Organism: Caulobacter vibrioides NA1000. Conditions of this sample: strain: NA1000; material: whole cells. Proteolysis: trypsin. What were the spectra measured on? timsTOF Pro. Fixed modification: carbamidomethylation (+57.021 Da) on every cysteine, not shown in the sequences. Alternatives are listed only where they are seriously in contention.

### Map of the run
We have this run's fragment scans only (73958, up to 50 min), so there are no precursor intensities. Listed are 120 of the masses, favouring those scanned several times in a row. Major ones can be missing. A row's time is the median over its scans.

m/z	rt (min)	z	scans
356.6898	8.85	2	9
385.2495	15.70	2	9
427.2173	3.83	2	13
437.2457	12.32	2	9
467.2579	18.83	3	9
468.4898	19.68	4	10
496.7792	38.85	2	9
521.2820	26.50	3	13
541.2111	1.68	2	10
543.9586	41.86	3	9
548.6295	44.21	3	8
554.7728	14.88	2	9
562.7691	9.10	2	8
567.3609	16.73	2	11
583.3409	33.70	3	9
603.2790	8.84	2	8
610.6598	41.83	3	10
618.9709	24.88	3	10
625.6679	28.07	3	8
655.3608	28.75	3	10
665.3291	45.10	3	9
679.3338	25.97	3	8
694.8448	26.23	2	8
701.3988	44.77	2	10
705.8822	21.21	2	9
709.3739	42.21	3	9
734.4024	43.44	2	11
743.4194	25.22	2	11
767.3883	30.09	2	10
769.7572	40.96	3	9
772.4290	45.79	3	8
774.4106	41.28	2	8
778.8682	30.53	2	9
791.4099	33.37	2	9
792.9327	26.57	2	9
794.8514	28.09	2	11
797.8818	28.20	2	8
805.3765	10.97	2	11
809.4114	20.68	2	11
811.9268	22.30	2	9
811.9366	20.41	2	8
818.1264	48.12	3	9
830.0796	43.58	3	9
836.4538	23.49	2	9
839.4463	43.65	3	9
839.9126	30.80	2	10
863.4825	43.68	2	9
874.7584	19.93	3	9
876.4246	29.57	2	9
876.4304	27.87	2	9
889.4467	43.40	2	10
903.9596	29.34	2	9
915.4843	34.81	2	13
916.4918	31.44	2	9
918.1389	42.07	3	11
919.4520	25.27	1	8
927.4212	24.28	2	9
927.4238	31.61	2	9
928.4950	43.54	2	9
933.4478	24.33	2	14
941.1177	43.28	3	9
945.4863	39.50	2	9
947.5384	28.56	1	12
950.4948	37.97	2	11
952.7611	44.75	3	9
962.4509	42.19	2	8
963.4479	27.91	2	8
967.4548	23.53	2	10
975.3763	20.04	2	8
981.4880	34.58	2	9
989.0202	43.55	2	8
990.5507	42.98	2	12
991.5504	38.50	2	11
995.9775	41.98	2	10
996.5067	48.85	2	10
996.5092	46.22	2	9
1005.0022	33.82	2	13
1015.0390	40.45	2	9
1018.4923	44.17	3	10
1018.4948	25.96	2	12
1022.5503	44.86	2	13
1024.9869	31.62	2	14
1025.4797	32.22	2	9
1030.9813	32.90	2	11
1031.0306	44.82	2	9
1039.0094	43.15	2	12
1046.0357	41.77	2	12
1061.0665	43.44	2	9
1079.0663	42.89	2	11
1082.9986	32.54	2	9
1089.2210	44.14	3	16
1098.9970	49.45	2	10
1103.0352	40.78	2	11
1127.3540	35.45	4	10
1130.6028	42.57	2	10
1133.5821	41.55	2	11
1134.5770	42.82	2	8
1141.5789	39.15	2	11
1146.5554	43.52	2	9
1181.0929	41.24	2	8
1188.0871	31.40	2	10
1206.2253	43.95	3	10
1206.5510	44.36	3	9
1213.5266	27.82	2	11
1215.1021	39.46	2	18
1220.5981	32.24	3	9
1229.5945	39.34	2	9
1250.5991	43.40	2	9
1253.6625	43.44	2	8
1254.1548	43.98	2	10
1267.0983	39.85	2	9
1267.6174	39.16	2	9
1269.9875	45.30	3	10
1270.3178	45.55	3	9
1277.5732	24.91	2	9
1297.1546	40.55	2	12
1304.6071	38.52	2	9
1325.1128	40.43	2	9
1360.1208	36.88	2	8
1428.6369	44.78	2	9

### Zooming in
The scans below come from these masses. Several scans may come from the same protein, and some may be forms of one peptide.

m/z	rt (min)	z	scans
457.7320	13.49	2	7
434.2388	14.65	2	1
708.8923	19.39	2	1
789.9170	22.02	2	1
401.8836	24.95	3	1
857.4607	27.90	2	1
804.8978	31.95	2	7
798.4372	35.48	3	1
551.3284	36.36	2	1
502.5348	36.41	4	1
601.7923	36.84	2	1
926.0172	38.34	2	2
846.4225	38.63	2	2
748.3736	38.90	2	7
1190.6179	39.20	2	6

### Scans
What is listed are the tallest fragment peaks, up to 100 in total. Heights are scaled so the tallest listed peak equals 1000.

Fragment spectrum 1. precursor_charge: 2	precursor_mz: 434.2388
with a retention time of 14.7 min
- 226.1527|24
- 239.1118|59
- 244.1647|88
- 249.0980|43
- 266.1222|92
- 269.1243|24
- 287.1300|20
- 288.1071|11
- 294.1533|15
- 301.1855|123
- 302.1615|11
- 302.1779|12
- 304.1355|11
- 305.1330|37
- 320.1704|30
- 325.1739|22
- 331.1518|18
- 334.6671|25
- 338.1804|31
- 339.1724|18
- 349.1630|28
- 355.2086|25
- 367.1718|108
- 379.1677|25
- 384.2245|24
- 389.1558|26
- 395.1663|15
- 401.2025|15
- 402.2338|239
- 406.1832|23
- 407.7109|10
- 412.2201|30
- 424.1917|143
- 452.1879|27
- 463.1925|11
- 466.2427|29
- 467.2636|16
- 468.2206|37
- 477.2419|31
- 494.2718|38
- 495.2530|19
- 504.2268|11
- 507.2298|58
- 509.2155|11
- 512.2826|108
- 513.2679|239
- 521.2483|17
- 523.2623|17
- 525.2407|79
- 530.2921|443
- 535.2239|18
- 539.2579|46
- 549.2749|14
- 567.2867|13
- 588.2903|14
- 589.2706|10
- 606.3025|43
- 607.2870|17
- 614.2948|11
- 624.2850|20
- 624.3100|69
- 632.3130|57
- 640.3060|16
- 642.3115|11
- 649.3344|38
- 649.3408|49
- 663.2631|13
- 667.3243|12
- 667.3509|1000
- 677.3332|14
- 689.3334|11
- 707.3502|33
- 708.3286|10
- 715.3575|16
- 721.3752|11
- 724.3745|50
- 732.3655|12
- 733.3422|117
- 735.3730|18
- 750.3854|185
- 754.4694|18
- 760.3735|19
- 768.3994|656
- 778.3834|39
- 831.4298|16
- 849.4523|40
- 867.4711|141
ID: SIGQHTPK - uncertain
Peak assignments: 667.3509 y6, 424.1917 internal GQHT, 867.4711 precursor, 367.1718 internal QHT, 244.1647 y2, 624.3100 b6, 649.3408 y6-H2O, 606.3025 b6-H2O, 349.1630 internal QHT-H2O, 226.1527 y2-H2O, 325.1739 y6-H2O^2+, 523.2623 b5, 607.2870 b6-NH3

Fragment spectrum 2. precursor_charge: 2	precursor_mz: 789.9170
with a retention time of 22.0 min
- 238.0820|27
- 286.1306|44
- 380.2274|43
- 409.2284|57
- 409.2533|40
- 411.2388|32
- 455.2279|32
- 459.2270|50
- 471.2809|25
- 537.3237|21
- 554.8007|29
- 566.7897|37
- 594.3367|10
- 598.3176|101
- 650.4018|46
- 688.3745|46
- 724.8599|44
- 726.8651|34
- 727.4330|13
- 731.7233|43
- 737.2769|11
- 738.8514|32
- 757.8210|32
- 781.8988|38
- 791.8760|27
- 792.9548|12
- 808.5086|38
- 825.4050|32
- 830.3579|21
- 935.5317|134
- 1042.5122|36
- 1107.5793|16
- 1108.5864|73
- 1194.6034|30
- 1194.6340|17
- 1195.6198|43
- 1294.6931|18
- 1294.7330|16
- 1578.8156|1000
ID: DAVVSGDEGVIKPHR - secure
Peak assignments: 1578.8156 precursor, 935.5317 y8, 409.2284 y3, 650.4018 y5, 688.3745 y13-NH3^2+, 1042.5122 b11, 830.3579 b9, 537.3237 y4, 1194.6340 y11, 1107.5793 y10

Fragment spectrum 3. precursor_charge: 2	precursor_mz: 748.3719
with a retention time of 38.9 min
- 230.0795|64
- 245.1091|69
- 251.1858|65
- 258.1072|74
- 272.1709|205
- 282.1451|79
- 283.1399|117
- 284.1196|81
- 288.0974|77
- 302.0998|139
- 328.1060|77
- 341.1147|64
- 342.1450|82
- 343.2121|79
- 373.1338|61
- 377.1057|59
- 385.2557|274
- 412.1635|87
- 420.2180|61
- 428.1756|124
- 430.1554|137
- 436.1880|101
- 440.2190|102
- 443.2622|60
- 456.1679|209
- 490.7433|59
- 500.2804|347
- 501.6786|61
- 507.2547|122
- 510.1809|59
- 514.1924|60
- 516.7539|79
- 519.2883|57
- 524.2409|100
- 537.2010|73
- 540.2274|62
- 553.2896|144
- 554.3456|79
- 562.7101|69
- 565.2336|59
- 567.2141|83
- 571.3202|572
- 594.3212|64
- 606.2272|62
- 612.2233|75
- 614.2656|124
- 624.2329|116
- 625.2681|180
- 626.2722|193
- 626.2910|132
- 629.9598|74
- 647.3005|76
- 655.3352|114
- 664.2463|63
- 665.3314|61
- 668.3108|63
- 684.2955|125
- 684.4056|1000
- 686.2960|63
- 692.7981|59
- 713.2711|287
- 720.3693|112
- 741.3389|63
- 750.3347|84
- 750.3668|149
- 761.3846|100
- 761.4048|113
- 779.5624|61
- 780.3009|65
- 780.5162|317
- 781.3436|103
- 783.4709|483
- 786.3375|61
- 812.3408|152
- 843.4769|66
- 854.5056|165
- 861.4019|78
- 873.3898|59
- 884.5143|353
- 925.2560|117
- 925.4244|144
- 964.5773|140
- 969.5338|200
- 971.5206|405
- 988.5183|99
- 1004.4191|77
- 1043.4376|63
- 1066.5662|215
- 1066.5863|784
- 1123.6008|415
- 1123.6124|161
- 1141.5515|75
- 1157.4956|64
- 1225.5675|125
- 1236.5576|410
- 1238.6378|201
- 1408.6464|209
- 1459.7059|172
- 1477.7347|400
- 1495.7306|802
ID: GEADGPDAVLADIPR - secure
Peak assignments: 684.4056 y6, 1495.7306 precursor, 1066.5863 y10, 571.3202 y5, 783.4709 y7, 500.2804 y4, 713.2711 b8, 385.2557 y3, 272.1709 y2, 1238.6378 y12, 969.5338 y9, 854.5056 y8, 1123.6124 y11, 812.3408 b9, 925.4244 b10, 430.1554 b5, 655.3352 y13^2+, 258.1072 b3, 373.1338 b4

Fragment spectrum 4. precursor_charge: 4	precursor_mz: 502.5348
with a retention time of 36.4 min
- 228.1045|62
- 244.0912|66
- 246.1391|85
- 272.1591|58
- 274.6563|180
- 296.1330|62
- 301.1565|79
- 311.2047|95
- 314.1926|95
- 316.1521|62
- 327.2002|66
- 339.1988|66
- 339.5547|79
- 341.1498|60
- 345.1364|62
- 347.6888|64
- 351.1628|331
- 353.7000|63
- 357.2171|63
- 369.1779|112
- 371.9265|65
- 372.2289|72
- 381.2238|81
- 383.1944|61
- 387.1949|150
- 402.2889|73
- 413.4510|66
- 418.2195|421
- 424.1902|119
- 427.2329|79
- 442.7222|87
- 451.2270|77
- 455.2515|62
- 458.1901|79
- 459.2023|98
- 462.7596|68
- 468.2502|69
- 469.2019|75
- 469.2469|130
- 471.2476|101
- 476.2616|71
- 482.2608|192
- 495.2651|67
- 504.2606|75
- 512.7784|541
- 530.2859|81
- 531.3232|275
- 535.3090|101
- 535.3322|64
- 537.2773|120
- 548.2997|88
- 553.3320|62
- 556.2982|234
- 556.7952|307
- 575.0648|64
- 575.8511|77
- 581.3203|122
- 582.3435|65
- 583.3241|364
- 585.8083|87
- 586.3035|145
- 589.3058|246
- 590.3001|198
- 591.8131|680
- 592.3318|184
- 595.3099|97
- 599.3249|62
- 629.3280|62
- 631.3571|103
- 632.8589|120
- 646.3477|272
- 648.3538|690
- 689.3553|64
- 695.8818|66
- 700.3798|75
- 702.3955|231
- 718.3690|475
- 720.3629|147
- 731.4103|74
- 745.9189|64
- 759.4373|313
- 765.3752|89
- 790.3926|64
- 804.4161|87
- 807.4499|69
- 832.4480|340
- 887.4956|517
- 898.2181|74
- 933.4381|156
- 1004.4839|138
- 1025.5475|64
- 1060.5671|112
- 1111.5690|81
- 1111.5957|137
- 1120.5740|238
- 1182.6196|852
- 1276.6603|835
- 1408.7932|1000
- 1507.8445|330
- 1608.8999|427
ID: IEGVTVILASHQLDEVKR - secure
Peak assignments: 1408.7932 y12, 1182.6196 y10, 648.3538 y11^2+, 591.8131 y10^2+, 512.7784 y8^2+, 887.4956 y7, 1608.8999 y14, 1507.8445 y13, 759.4373 y6, 556.7952 y9^2+ isotope, 531.3232 y4, 646.3477 y5, 556.2982 y9^2+, 482.2608 b5-H2O, 1111.5957 y9, 581.3203 b6-H2O, 424.1902 internal ASHQ, 504.2606 y8-NH3^2+, 402.2889 y3, 695.8818 y12-H2O^2+, 745.9189 y13-NH3^2+, 629.3280 y5-NH3, 296.1330 internal ASH, 272.1591 a3

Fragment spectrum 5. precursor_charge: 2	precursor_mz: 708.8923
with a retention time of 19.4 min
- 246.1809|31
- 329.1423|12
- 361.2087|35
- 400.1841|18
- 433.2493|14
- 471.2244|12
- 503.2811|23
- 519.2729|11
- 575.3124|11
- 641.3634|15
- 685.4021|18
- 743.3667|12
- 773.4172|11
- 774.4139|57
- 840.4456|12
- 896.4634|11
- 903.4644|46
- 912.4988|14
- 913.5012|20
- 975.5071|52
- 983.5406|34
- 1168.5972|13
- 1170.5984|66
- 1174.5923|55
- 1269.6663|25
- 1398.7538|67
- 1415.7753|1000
ID: unidentified
Part of the spectrum fits: KIAQAEAQAAADVK, 2+, precursor 707.38. Ions: 246.1809 y2, 361.2087 y3, 503.2811 y5, 641.3634 b6, 773.4172 y8, 1168.5972 b12

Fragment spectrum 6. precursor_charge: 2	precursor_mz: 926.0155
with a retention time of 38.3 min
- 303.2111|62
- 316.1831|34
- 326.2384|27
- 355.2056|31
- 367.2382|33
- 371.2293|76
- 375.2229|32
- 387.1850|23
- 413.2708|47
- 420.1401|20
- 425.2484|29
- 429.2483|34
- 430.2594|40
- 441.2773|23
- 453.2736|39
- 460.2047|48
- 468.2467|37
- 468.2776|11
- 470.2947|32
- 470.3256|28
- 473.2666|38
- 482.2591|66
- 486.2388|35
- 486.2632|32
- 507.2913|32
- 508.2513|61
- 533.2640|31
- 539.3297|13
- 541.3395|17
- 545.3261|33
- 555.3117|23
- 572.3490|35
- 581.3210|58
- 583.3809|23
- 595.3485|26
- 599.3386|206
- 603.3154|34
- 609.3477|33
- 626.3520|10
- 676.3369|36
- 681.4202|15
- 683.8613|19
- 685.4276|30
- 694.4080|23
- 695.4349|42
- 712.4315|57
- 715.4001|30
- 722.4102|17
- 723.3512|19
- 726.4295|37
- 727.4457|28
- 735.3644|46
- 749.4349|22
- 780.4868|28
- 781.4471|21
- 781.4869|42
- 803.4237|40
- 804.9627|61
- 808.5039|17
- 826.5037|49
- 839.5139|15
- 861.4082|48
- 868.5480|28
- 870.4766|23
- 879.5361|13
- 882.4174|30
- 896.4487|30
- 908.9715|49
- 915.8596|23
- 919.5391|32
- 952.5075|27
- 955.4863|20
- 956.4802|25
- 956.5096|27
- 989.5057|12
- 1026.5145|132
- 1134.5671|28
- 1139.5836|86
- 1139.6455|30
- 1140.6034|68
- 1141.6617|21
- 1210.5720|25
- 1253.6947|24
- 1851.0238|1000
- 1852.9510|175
Against scan 4, this peptide measures about 156.09 Da lighter. Moved by the same mass: that scan's y4 to 375.2229 (y3 here), y9 to 955.4863 (y8 here), y10 to 1026.5145 (y9 here).
ID: IEGVTVILASHQLDEVK - probable
Peak assignments: 1851.0238 precursor, 599.3386 b6, 1026.5145 y9, 1139.5836 y10, 482.2591 b5-H2O, 804.9627 y15^2+, 581.3210 b6-H2O, 712.4315 b7, 803.4237 b15^2+, 375.2229 y3, 694.4080 b7-H2O, 955.4863 y8

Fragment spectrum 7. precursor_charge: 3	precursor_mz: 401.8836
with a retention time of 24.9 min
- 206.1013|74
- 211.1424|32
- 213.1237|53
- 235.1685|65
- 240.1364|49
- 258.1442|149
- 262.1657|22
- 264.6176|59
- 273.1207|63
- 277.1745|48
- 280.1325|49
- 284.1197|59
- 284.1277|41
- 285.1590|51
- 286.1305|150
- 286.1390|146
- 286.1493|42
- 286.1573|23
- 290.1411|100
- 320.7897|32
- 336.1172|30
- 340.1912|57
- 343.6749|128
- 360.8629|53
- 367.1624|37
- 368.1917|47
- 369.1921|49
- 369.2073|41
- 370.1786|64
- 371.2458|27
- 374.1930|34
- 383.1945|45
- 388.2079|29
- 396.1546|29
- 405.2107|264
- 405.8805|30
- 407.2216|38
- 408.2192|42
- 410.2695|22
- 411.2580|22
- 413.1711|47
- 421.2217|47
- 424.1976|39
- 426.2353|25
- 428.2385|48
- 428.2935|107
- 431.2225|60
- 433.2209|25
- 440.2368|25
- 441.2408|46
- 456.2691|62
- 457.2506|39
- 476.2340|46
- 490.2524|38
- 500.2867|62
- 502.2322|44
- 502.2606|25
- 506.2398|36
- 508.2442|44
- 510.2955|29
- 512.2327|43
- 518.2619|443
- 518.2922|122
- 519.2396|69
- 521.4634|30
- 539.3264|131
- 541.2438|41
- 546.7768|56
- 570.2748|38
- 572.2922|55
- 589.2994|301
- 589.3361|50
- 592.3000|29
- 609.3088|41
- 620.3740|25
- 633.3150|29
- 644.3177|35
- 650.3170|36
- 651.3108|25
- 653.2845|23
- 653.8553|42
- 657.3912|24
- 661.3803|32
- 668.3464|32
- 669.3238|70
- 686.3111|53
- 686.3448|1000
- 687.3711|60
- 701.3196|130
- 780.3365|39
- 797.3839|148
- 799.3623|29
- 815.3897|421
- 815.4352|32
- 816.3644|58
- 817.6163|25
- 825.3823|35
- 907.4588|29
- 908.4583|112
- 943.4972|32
ID: IFKEPADLDR - secure
Peak assignments: 686.3448 y6, 518.2619 y4, 815.3897 y7, 589.2994 y5, 405.2107 internal FKE, 258.1442 internal KE, 797.3839 y7-H2O, 343.6749 y6^2+, 518.2922 b4, 290.1411 y2, 669.3238 y6-NH3, 273.1207 y2-NH3, 500.2867 b4-H2O, 512.2327 internal PADLD, 286.1493 y5-H2O^2+, 668.3464 y6-H2O, 943.4972 y8, 371.2458 b3-H2O, 426.2353 internal KEPA

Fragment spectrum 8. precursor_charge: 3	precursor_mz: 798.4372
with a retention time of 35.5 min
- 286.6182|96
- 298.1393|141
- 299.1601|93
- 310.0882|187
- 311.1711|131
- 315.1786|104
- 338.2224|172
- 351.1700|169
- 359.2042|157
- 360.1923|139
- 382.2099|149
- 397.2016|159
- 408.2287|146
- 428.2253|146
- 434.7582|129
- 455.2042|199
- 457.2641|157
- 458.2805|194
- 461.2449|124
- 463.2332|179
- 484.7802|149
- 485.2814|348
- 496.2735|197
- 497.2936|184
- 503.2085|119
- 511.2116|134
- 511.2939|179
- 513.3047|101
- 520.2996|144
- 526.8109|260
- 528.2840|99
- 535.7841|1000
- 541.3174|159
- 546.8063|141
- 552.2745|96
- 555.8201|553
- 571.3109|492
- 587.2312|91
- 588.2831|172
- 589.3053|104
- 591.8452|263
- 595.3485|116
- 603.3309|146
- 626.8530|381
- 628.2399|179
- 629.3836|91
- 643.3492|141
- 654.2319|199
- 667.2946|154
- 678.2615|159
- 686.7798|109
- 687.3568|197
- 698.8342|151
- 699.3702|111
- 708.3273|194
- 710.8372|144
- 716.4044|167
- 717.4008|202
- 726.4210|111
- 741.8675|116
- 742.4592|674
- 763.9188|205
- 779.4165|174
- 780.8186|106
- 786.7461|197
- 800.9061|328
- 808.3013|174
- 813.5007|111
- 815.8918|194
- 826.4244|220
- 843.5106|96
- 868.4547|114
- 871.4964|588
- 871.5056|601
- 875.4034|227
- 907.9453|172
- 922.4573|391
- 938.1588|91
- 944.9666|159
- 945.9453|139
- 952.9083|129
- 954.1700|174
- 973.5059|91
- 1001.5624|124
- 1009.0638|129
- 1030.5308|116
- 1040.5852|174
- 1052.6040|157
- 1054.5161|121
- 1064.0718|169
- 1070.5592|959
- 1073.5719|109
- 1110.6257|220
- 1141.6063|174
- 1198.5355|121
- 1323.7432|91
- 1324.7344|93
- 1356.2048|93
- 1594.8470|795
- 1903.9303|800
ID: LRPYVLEPAAAAAPAWKPQTDK - probable
Peak assignments: 535.7841 y9^2+, 1070.5592 y9, 742.4592 b6, 871.5056 b7, 555.8201 b10^2+, 571.3109 y10^2+, 626.8530 b12^2+, 826.4244 y16^2+, 1110.6257 b10, 511.2939 b9-H2O^2+, 1141.6063 y10, 716.4044 y6, 382.2099 internal PAAAA, 484.7802 b8^2+, 520.2996 b9^2+, 298.1393 internal EPA, 546.8063 b10-H2O^2+, 360.1923 internal PYV, 311.1711 internal PAAA, 699.3702 y6-NH3, 843.5106 a7, 629.3836 b5, 973.5059 y8, 1323.7432 b13

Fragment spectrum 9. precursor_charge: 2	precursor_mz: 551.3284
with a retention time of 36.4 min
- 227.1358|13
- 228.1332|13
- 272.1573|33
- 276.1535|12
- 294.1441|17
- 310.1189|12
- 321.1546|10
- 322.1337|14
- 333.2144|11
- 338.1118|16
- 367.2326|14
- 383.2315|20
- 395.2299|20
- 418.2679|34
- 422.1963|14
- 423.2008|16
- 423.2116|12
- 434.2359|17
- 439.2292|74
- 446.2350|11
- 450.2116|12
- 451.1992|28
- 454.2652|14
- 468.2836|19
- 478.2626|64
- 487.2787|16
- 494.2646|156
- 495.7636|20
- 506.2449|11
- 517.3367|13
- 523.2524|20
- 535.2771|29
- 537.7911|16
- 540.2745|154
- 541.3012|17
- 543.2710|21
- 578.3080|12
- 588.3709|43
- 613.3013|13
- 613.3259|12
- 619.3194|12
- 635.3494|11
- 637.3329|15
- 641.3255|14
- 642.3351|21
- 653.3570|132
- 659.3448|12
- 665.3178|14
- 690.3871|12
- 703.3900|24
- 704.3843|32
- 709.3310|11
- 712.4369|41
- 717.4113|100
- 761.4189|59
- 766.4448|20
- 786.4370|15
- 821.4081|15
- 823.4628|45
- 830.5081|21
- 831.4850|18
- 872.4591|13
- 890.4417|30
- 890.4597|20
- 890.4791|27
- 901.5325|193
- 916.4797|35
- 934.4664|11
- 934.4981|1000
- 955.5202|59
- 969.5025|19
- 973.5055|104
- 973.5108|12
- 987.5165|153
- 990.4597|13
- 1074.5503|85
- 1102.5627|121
ID: SIALEAVGLTK - probable
Peak assignments: 901.5325 y9, 717.4113 y7, 588.3709 y6, 418.2679 y4, 272.1573 b3, 830.5081 y8, 367.2326 b4-H2O, 517.3367 y5
Probably mixed in: LPEALAMVEK, 2+, precursor 550.80. Ions: 276.1535 y2, 690.3871 y6, 761.4189 y7, 890.4597 y8, 987.5165 y9

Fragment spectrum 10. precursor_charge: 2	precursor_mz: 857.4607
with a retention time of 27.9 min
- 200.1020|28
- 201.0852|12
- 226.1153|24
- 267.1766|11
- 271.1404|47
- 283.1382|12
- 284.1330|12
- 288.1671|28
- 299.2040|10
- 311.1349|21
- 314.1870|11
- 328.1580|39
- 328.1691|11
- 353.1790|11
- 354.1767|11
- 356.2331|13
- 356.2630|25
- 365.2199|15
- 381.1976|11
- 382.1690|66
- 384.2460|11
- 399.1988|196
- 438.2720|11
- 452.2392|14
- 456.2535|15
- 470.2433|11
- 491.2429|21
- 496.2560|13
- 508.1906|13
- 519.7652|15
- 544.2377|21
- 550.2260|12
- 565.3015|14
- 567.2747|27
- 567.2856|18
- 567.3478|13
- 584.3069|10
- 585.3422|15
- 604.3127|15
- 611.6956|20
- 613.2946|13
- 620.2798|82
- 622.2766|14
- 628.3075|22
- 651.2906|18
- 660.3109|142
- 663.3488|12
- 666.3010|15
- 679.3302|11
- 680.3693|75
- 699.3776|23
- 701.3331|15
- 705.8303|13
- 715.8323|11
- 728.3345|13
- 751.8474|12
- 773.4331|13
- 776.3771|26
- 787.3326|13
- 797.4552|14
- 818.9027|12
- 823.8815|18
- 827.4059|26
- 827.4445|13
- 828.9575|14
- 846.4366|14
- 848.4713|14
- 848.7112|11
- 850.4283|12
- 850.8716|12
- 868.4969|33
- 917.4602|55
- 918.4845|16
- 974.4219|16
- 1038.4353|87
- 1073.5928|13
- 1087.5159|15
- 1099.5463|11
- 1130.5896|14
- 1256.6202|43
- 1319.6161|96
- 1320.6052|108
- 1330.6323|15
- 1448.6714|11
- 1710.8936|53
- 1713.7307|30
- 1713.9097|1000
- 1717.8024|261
ID: GKVVAEGGVAELTAGEAR - probable
Peak assignments: 680.3693 b8-H2O, 868.4969 b10, 699.3776 y7-H2O, 604.3127 y6, 846.4366 y8, 848.4713 precursor-H2O^2+, 828.9575 y17^2+, 1130.5896 y12, 797.4552 b9, 438.2720 b5-NH3

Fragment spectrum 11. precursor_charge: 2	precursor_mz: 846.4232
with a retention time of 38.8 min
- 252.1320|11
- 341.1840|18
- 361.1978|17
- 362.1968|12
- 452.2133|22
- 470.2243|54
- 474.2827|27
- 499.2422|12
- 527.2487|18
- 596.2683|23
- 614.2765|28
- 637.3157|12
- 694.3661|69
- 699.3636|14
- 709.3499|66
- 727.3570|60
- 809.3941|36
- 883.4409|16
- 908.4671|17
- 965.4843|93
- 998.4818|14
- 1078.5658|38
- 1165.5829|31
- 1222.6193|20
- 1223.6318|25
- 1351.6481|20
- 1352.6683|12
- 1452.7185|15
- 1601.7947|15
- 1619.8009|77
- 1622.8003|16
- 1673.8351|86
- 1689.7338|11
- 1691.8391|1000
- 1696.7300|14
ID: unknown

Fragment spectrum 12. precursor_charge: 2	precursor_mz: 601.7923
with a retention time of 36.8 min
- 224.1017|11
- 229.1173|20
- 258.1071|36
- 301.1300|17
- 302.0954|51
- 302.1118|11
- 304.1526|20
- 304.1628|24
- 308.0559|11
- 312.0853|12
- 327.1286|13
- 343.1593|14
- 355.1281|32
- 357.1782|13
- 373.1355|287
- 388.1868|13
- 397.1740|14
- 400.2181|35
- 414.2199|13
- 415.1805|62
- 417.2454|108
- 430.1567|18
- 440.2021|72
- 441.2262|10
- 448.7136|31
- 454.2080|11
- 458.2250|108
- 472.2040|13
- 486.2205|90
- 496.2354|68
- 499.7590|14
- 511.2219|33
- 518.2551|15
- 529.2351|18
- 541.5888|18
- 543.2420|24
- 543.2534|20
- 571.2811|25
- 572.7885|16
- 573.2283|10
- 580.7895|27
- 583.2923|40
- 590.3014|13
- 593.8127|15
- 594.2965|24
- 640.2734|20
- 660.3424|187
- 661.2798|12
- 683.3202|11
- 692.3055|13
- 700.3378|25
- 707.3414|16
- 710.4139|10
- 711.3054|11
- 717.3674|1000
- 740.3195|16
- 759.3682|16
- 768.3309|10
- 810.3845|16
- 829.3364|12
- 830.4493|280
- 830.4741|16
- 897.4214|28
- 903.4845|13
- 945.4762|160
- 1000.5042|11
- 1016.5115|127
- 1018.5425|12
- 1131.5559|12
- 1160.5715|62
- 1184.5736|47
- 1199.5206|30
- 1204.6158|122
ID: ADADIGGWLER - secure
Peak assignments: 717.3674 y6, 373.1355 b4, 830.4493 y7, 660.3424 y5, 945.4762 y8, 1016.5115 y9, 417.2454 y3, 458.2250 a5, 486.2205 b5, 415.1805 internal DADI, 302.0954 internal DAD, 258.1071 b3, 400.2181 y3-NH3, 355.1281 b4-H2O, 700.3378 y6-NH3, 304.1628 y2, 543.2420 b6, 229.1173 internal DI, 301.1300 internal GGW, 499.7590 y9-H2O^2+, 343.1593 internal DIGG, 357.1782 internal ADIG, 1131.5559 y10, 768.3309 b8-H2O

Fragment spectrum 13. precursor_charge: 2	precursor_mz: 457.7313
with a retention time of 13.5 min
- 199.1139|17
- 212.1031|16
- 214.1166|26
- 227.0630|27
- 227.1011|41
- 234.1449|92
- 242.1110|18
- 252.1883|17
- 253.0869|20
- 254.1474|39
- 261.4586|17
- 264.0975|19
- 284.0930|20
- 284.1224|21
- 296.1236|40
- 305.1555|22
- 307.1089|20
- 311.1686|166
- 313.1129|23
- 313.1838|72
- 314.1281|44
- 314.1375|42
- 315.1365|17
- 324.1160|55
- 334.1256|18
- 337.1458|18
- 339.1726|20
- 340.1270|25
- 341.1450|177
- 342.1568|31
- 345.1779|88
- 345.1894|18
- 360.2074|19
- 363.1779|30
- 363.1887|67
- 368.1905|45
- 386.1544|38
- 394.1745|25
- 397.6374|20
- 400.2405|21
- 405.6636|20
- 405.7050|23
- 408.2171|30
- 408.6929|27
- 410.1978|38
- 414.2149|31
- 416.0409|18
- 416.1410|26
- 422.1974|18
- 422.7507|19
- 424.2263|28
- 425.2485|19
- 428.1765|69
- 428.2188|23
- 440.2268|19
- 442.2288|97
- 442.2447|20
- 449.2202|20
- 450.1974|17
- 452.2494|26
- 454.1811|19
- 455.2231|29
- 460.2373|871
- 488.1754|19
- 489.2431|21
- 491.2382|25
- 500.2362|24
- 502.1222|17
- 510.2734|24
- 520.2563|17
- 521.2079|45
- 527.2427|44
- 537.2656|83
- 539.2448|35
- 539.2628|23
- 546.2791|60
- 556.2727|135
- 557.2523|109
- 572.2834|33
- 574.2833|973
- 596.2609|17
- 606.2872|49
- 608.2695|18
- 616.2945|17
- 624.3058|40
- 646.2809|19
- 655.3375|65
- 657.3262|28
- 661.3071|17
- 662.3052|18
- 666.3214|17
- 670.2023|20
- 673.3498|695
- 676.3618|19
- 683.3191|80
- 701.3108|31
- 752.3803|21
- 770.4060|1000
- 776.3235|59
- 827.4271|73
ID: SGPVNPESK - secure
Peak assignments: 770.4060 y7, 574.2833 y5, 460.2373 y4, 673.3498 y6, 341.1450 internal NPE, 311.1686 internal PVN, 556.2727 y5-H2O, 557.2523 y5-NH3, 442.2288 y4-H2O, 234.1449 y2, 345.1779 y3-H2O, 537.2656 internal PVNPE, 827.4271 y8, 428.1765 internal NPES, 363.1887 y3, 655.3375 y6-H2O, 368.1905 internal GPVN, 227.1011 internal PE, 254.1474 internal GPV, 414.2149 y8^2+, 455.2231 b5, 214.1166 a3, 405.7050 y8-NH3^2+, 752.3803 y7-H2O, 449.2202 precursor-NH3^2+, 242.1110 b3, 212.1031 internal NP

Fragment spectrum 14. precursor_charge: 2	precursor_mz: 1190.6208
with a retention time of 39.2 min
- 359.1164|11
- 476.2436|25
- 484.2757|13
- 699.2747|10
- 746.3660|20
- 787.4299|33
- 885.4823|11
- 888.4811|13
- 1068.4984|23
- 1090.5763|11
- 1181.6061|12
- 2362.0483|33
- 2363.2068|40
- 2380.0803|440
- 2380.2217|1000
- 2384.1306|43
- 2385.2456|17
ID: no confident match
Part of the spectrum fits: TPITAFNTTTGAITTTPTISDVR, 2+, precursor 1190.12. Ions: 476.2436 y4, 484.2757 b5, 787.4299 y7, 888.4811 y8, 1090.5763 y10

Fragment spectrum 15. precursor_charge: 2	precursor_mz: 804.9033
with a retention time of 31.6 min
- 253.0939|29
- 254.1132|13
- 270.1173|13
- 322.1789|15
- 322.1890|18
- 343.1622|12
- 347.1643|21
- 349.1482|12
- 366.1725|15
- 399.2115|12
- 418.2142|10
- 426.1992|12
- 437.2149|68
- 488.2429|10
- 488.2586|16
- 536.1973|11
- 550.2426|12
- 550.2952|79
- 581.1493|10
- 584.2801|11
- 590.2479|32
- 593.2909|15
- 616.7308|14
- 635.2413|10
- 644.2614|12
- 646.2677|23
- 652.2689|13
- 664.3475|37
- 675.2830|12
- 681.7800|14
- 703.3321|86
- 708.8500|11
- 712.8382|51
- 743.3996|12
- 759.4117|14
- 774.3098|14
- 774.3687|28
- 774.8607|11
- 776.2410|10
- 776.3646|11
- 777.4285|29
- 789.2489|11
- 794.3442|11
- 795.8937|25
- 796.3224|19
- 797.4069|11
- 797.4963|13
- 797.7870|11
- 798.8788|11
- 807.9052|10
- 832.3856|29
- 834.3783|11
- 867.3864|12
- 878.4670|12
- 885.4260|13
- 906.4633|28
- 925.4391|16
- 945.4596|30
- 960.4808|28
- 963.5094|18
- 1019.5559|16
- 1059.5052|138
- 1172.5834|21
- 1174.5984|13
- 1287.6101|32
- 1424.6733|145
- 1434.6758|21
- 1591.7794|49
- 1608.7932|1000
ID: ALHDINLEINEGDR - secure
Peak assignments: 1608.7932 precursor, 1424.6733 y12, 1059.5052 y9, 703.3321 y6, 550.2952 b5, 437.2149 b4, 712.8382 y12^2+, 664.3475 b6, 590.2479 y5, 1287.6101 y11, 945.4596 y8, 777.4285 b7, 832.3856 y7, 906.4633 b8, 795.8937 precursor-H2O^2+, 347.1643 y3, 1434.6758 b13, 1172.5834 y10, 322.1890 b3, 1019.5559 b9, 366.1725 internal LHD, 759.4117 b7-H2O, 343.1622 internal DIN, 878.4670 a8, 708.8500 b13-H2O^2+

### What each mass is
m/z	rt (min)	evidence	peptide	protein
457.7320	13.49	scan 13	SGPVNPESK	Ribosomal-protein-alanine acetyltransferase (A0A0H3C652)
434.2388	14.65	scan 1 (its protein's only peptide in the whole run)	SIGQHTPK (only a guess)	GntR-family transcriptional regulator (A0A0H3C8C4), if the peptide is right (rests on one peptide)
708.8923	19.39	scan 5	unknown	-
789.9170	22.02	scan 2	DAVVSGDEGVIKPHR	Haloacid dehalogenase superfamily, subfamily IA (A0A0H3CEW8)
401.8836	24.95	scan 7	IFKEPADLDR	Haloacid dehalogenase superfamily, subfamily IA (A0A0H3CEW8)
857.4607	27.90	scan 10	GKVVAEGGVAELTAGEAR	ABC-type multidrug transport system, ATPase component (A0A0H3C936)
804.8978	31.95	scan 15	ALHDINLEINEGDR	ABC-type polysaccharide/polyol phosphate transport system, ATPase component (A0A0H3C5B4)
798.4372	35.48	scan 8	LRPYVLEPAAAAAPAWKPQTDK	DeoR-family transcriptional regulator (A0A0H3CAJ7)
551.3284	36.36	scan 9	SIALEAVGLTK	ABC-type multidrug transport system, ATPase component (A0A0H3C936)
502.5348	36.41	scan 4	IEGVTVILASHQLDEVKR	ABC-type multidrug transport system, ATPase component (A0A0H3C936)
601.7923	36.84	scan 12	ADADIGGWLER	ABC-type multidrug transport system, ATPase component (A0A0H3C936)
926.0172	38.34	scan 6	IEGVTVILASHQLDEVK	ABC-type multidrug transport system, ATPase component (A0A0H3C936)
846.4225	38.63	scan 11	unknown	-
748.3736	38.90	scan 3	GEADGPDAVLADIPR	ABC-type multidrug transport system, ATPase component (A0A0H3C936)
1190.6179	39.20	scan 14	unknown	-

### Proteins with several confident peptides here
- Scans 2 and 7: 2 peptides of Haloacid dehalogenase superfamily, subfamily IA (CCNA_03429, A0A0H3CEW8). These scans cover residues 29-38 and 135-149 of its 205 residues.
- Scans 3, 4, 6, 9, 10 and 12: 6 peptides of ABC-type multidrug transport system, ATPase component (CCNA_01335, A0A0H3C936). These scans cover residues 2-12, 106-116, 178-195, 206-223 and 243-257 of its 305 residues.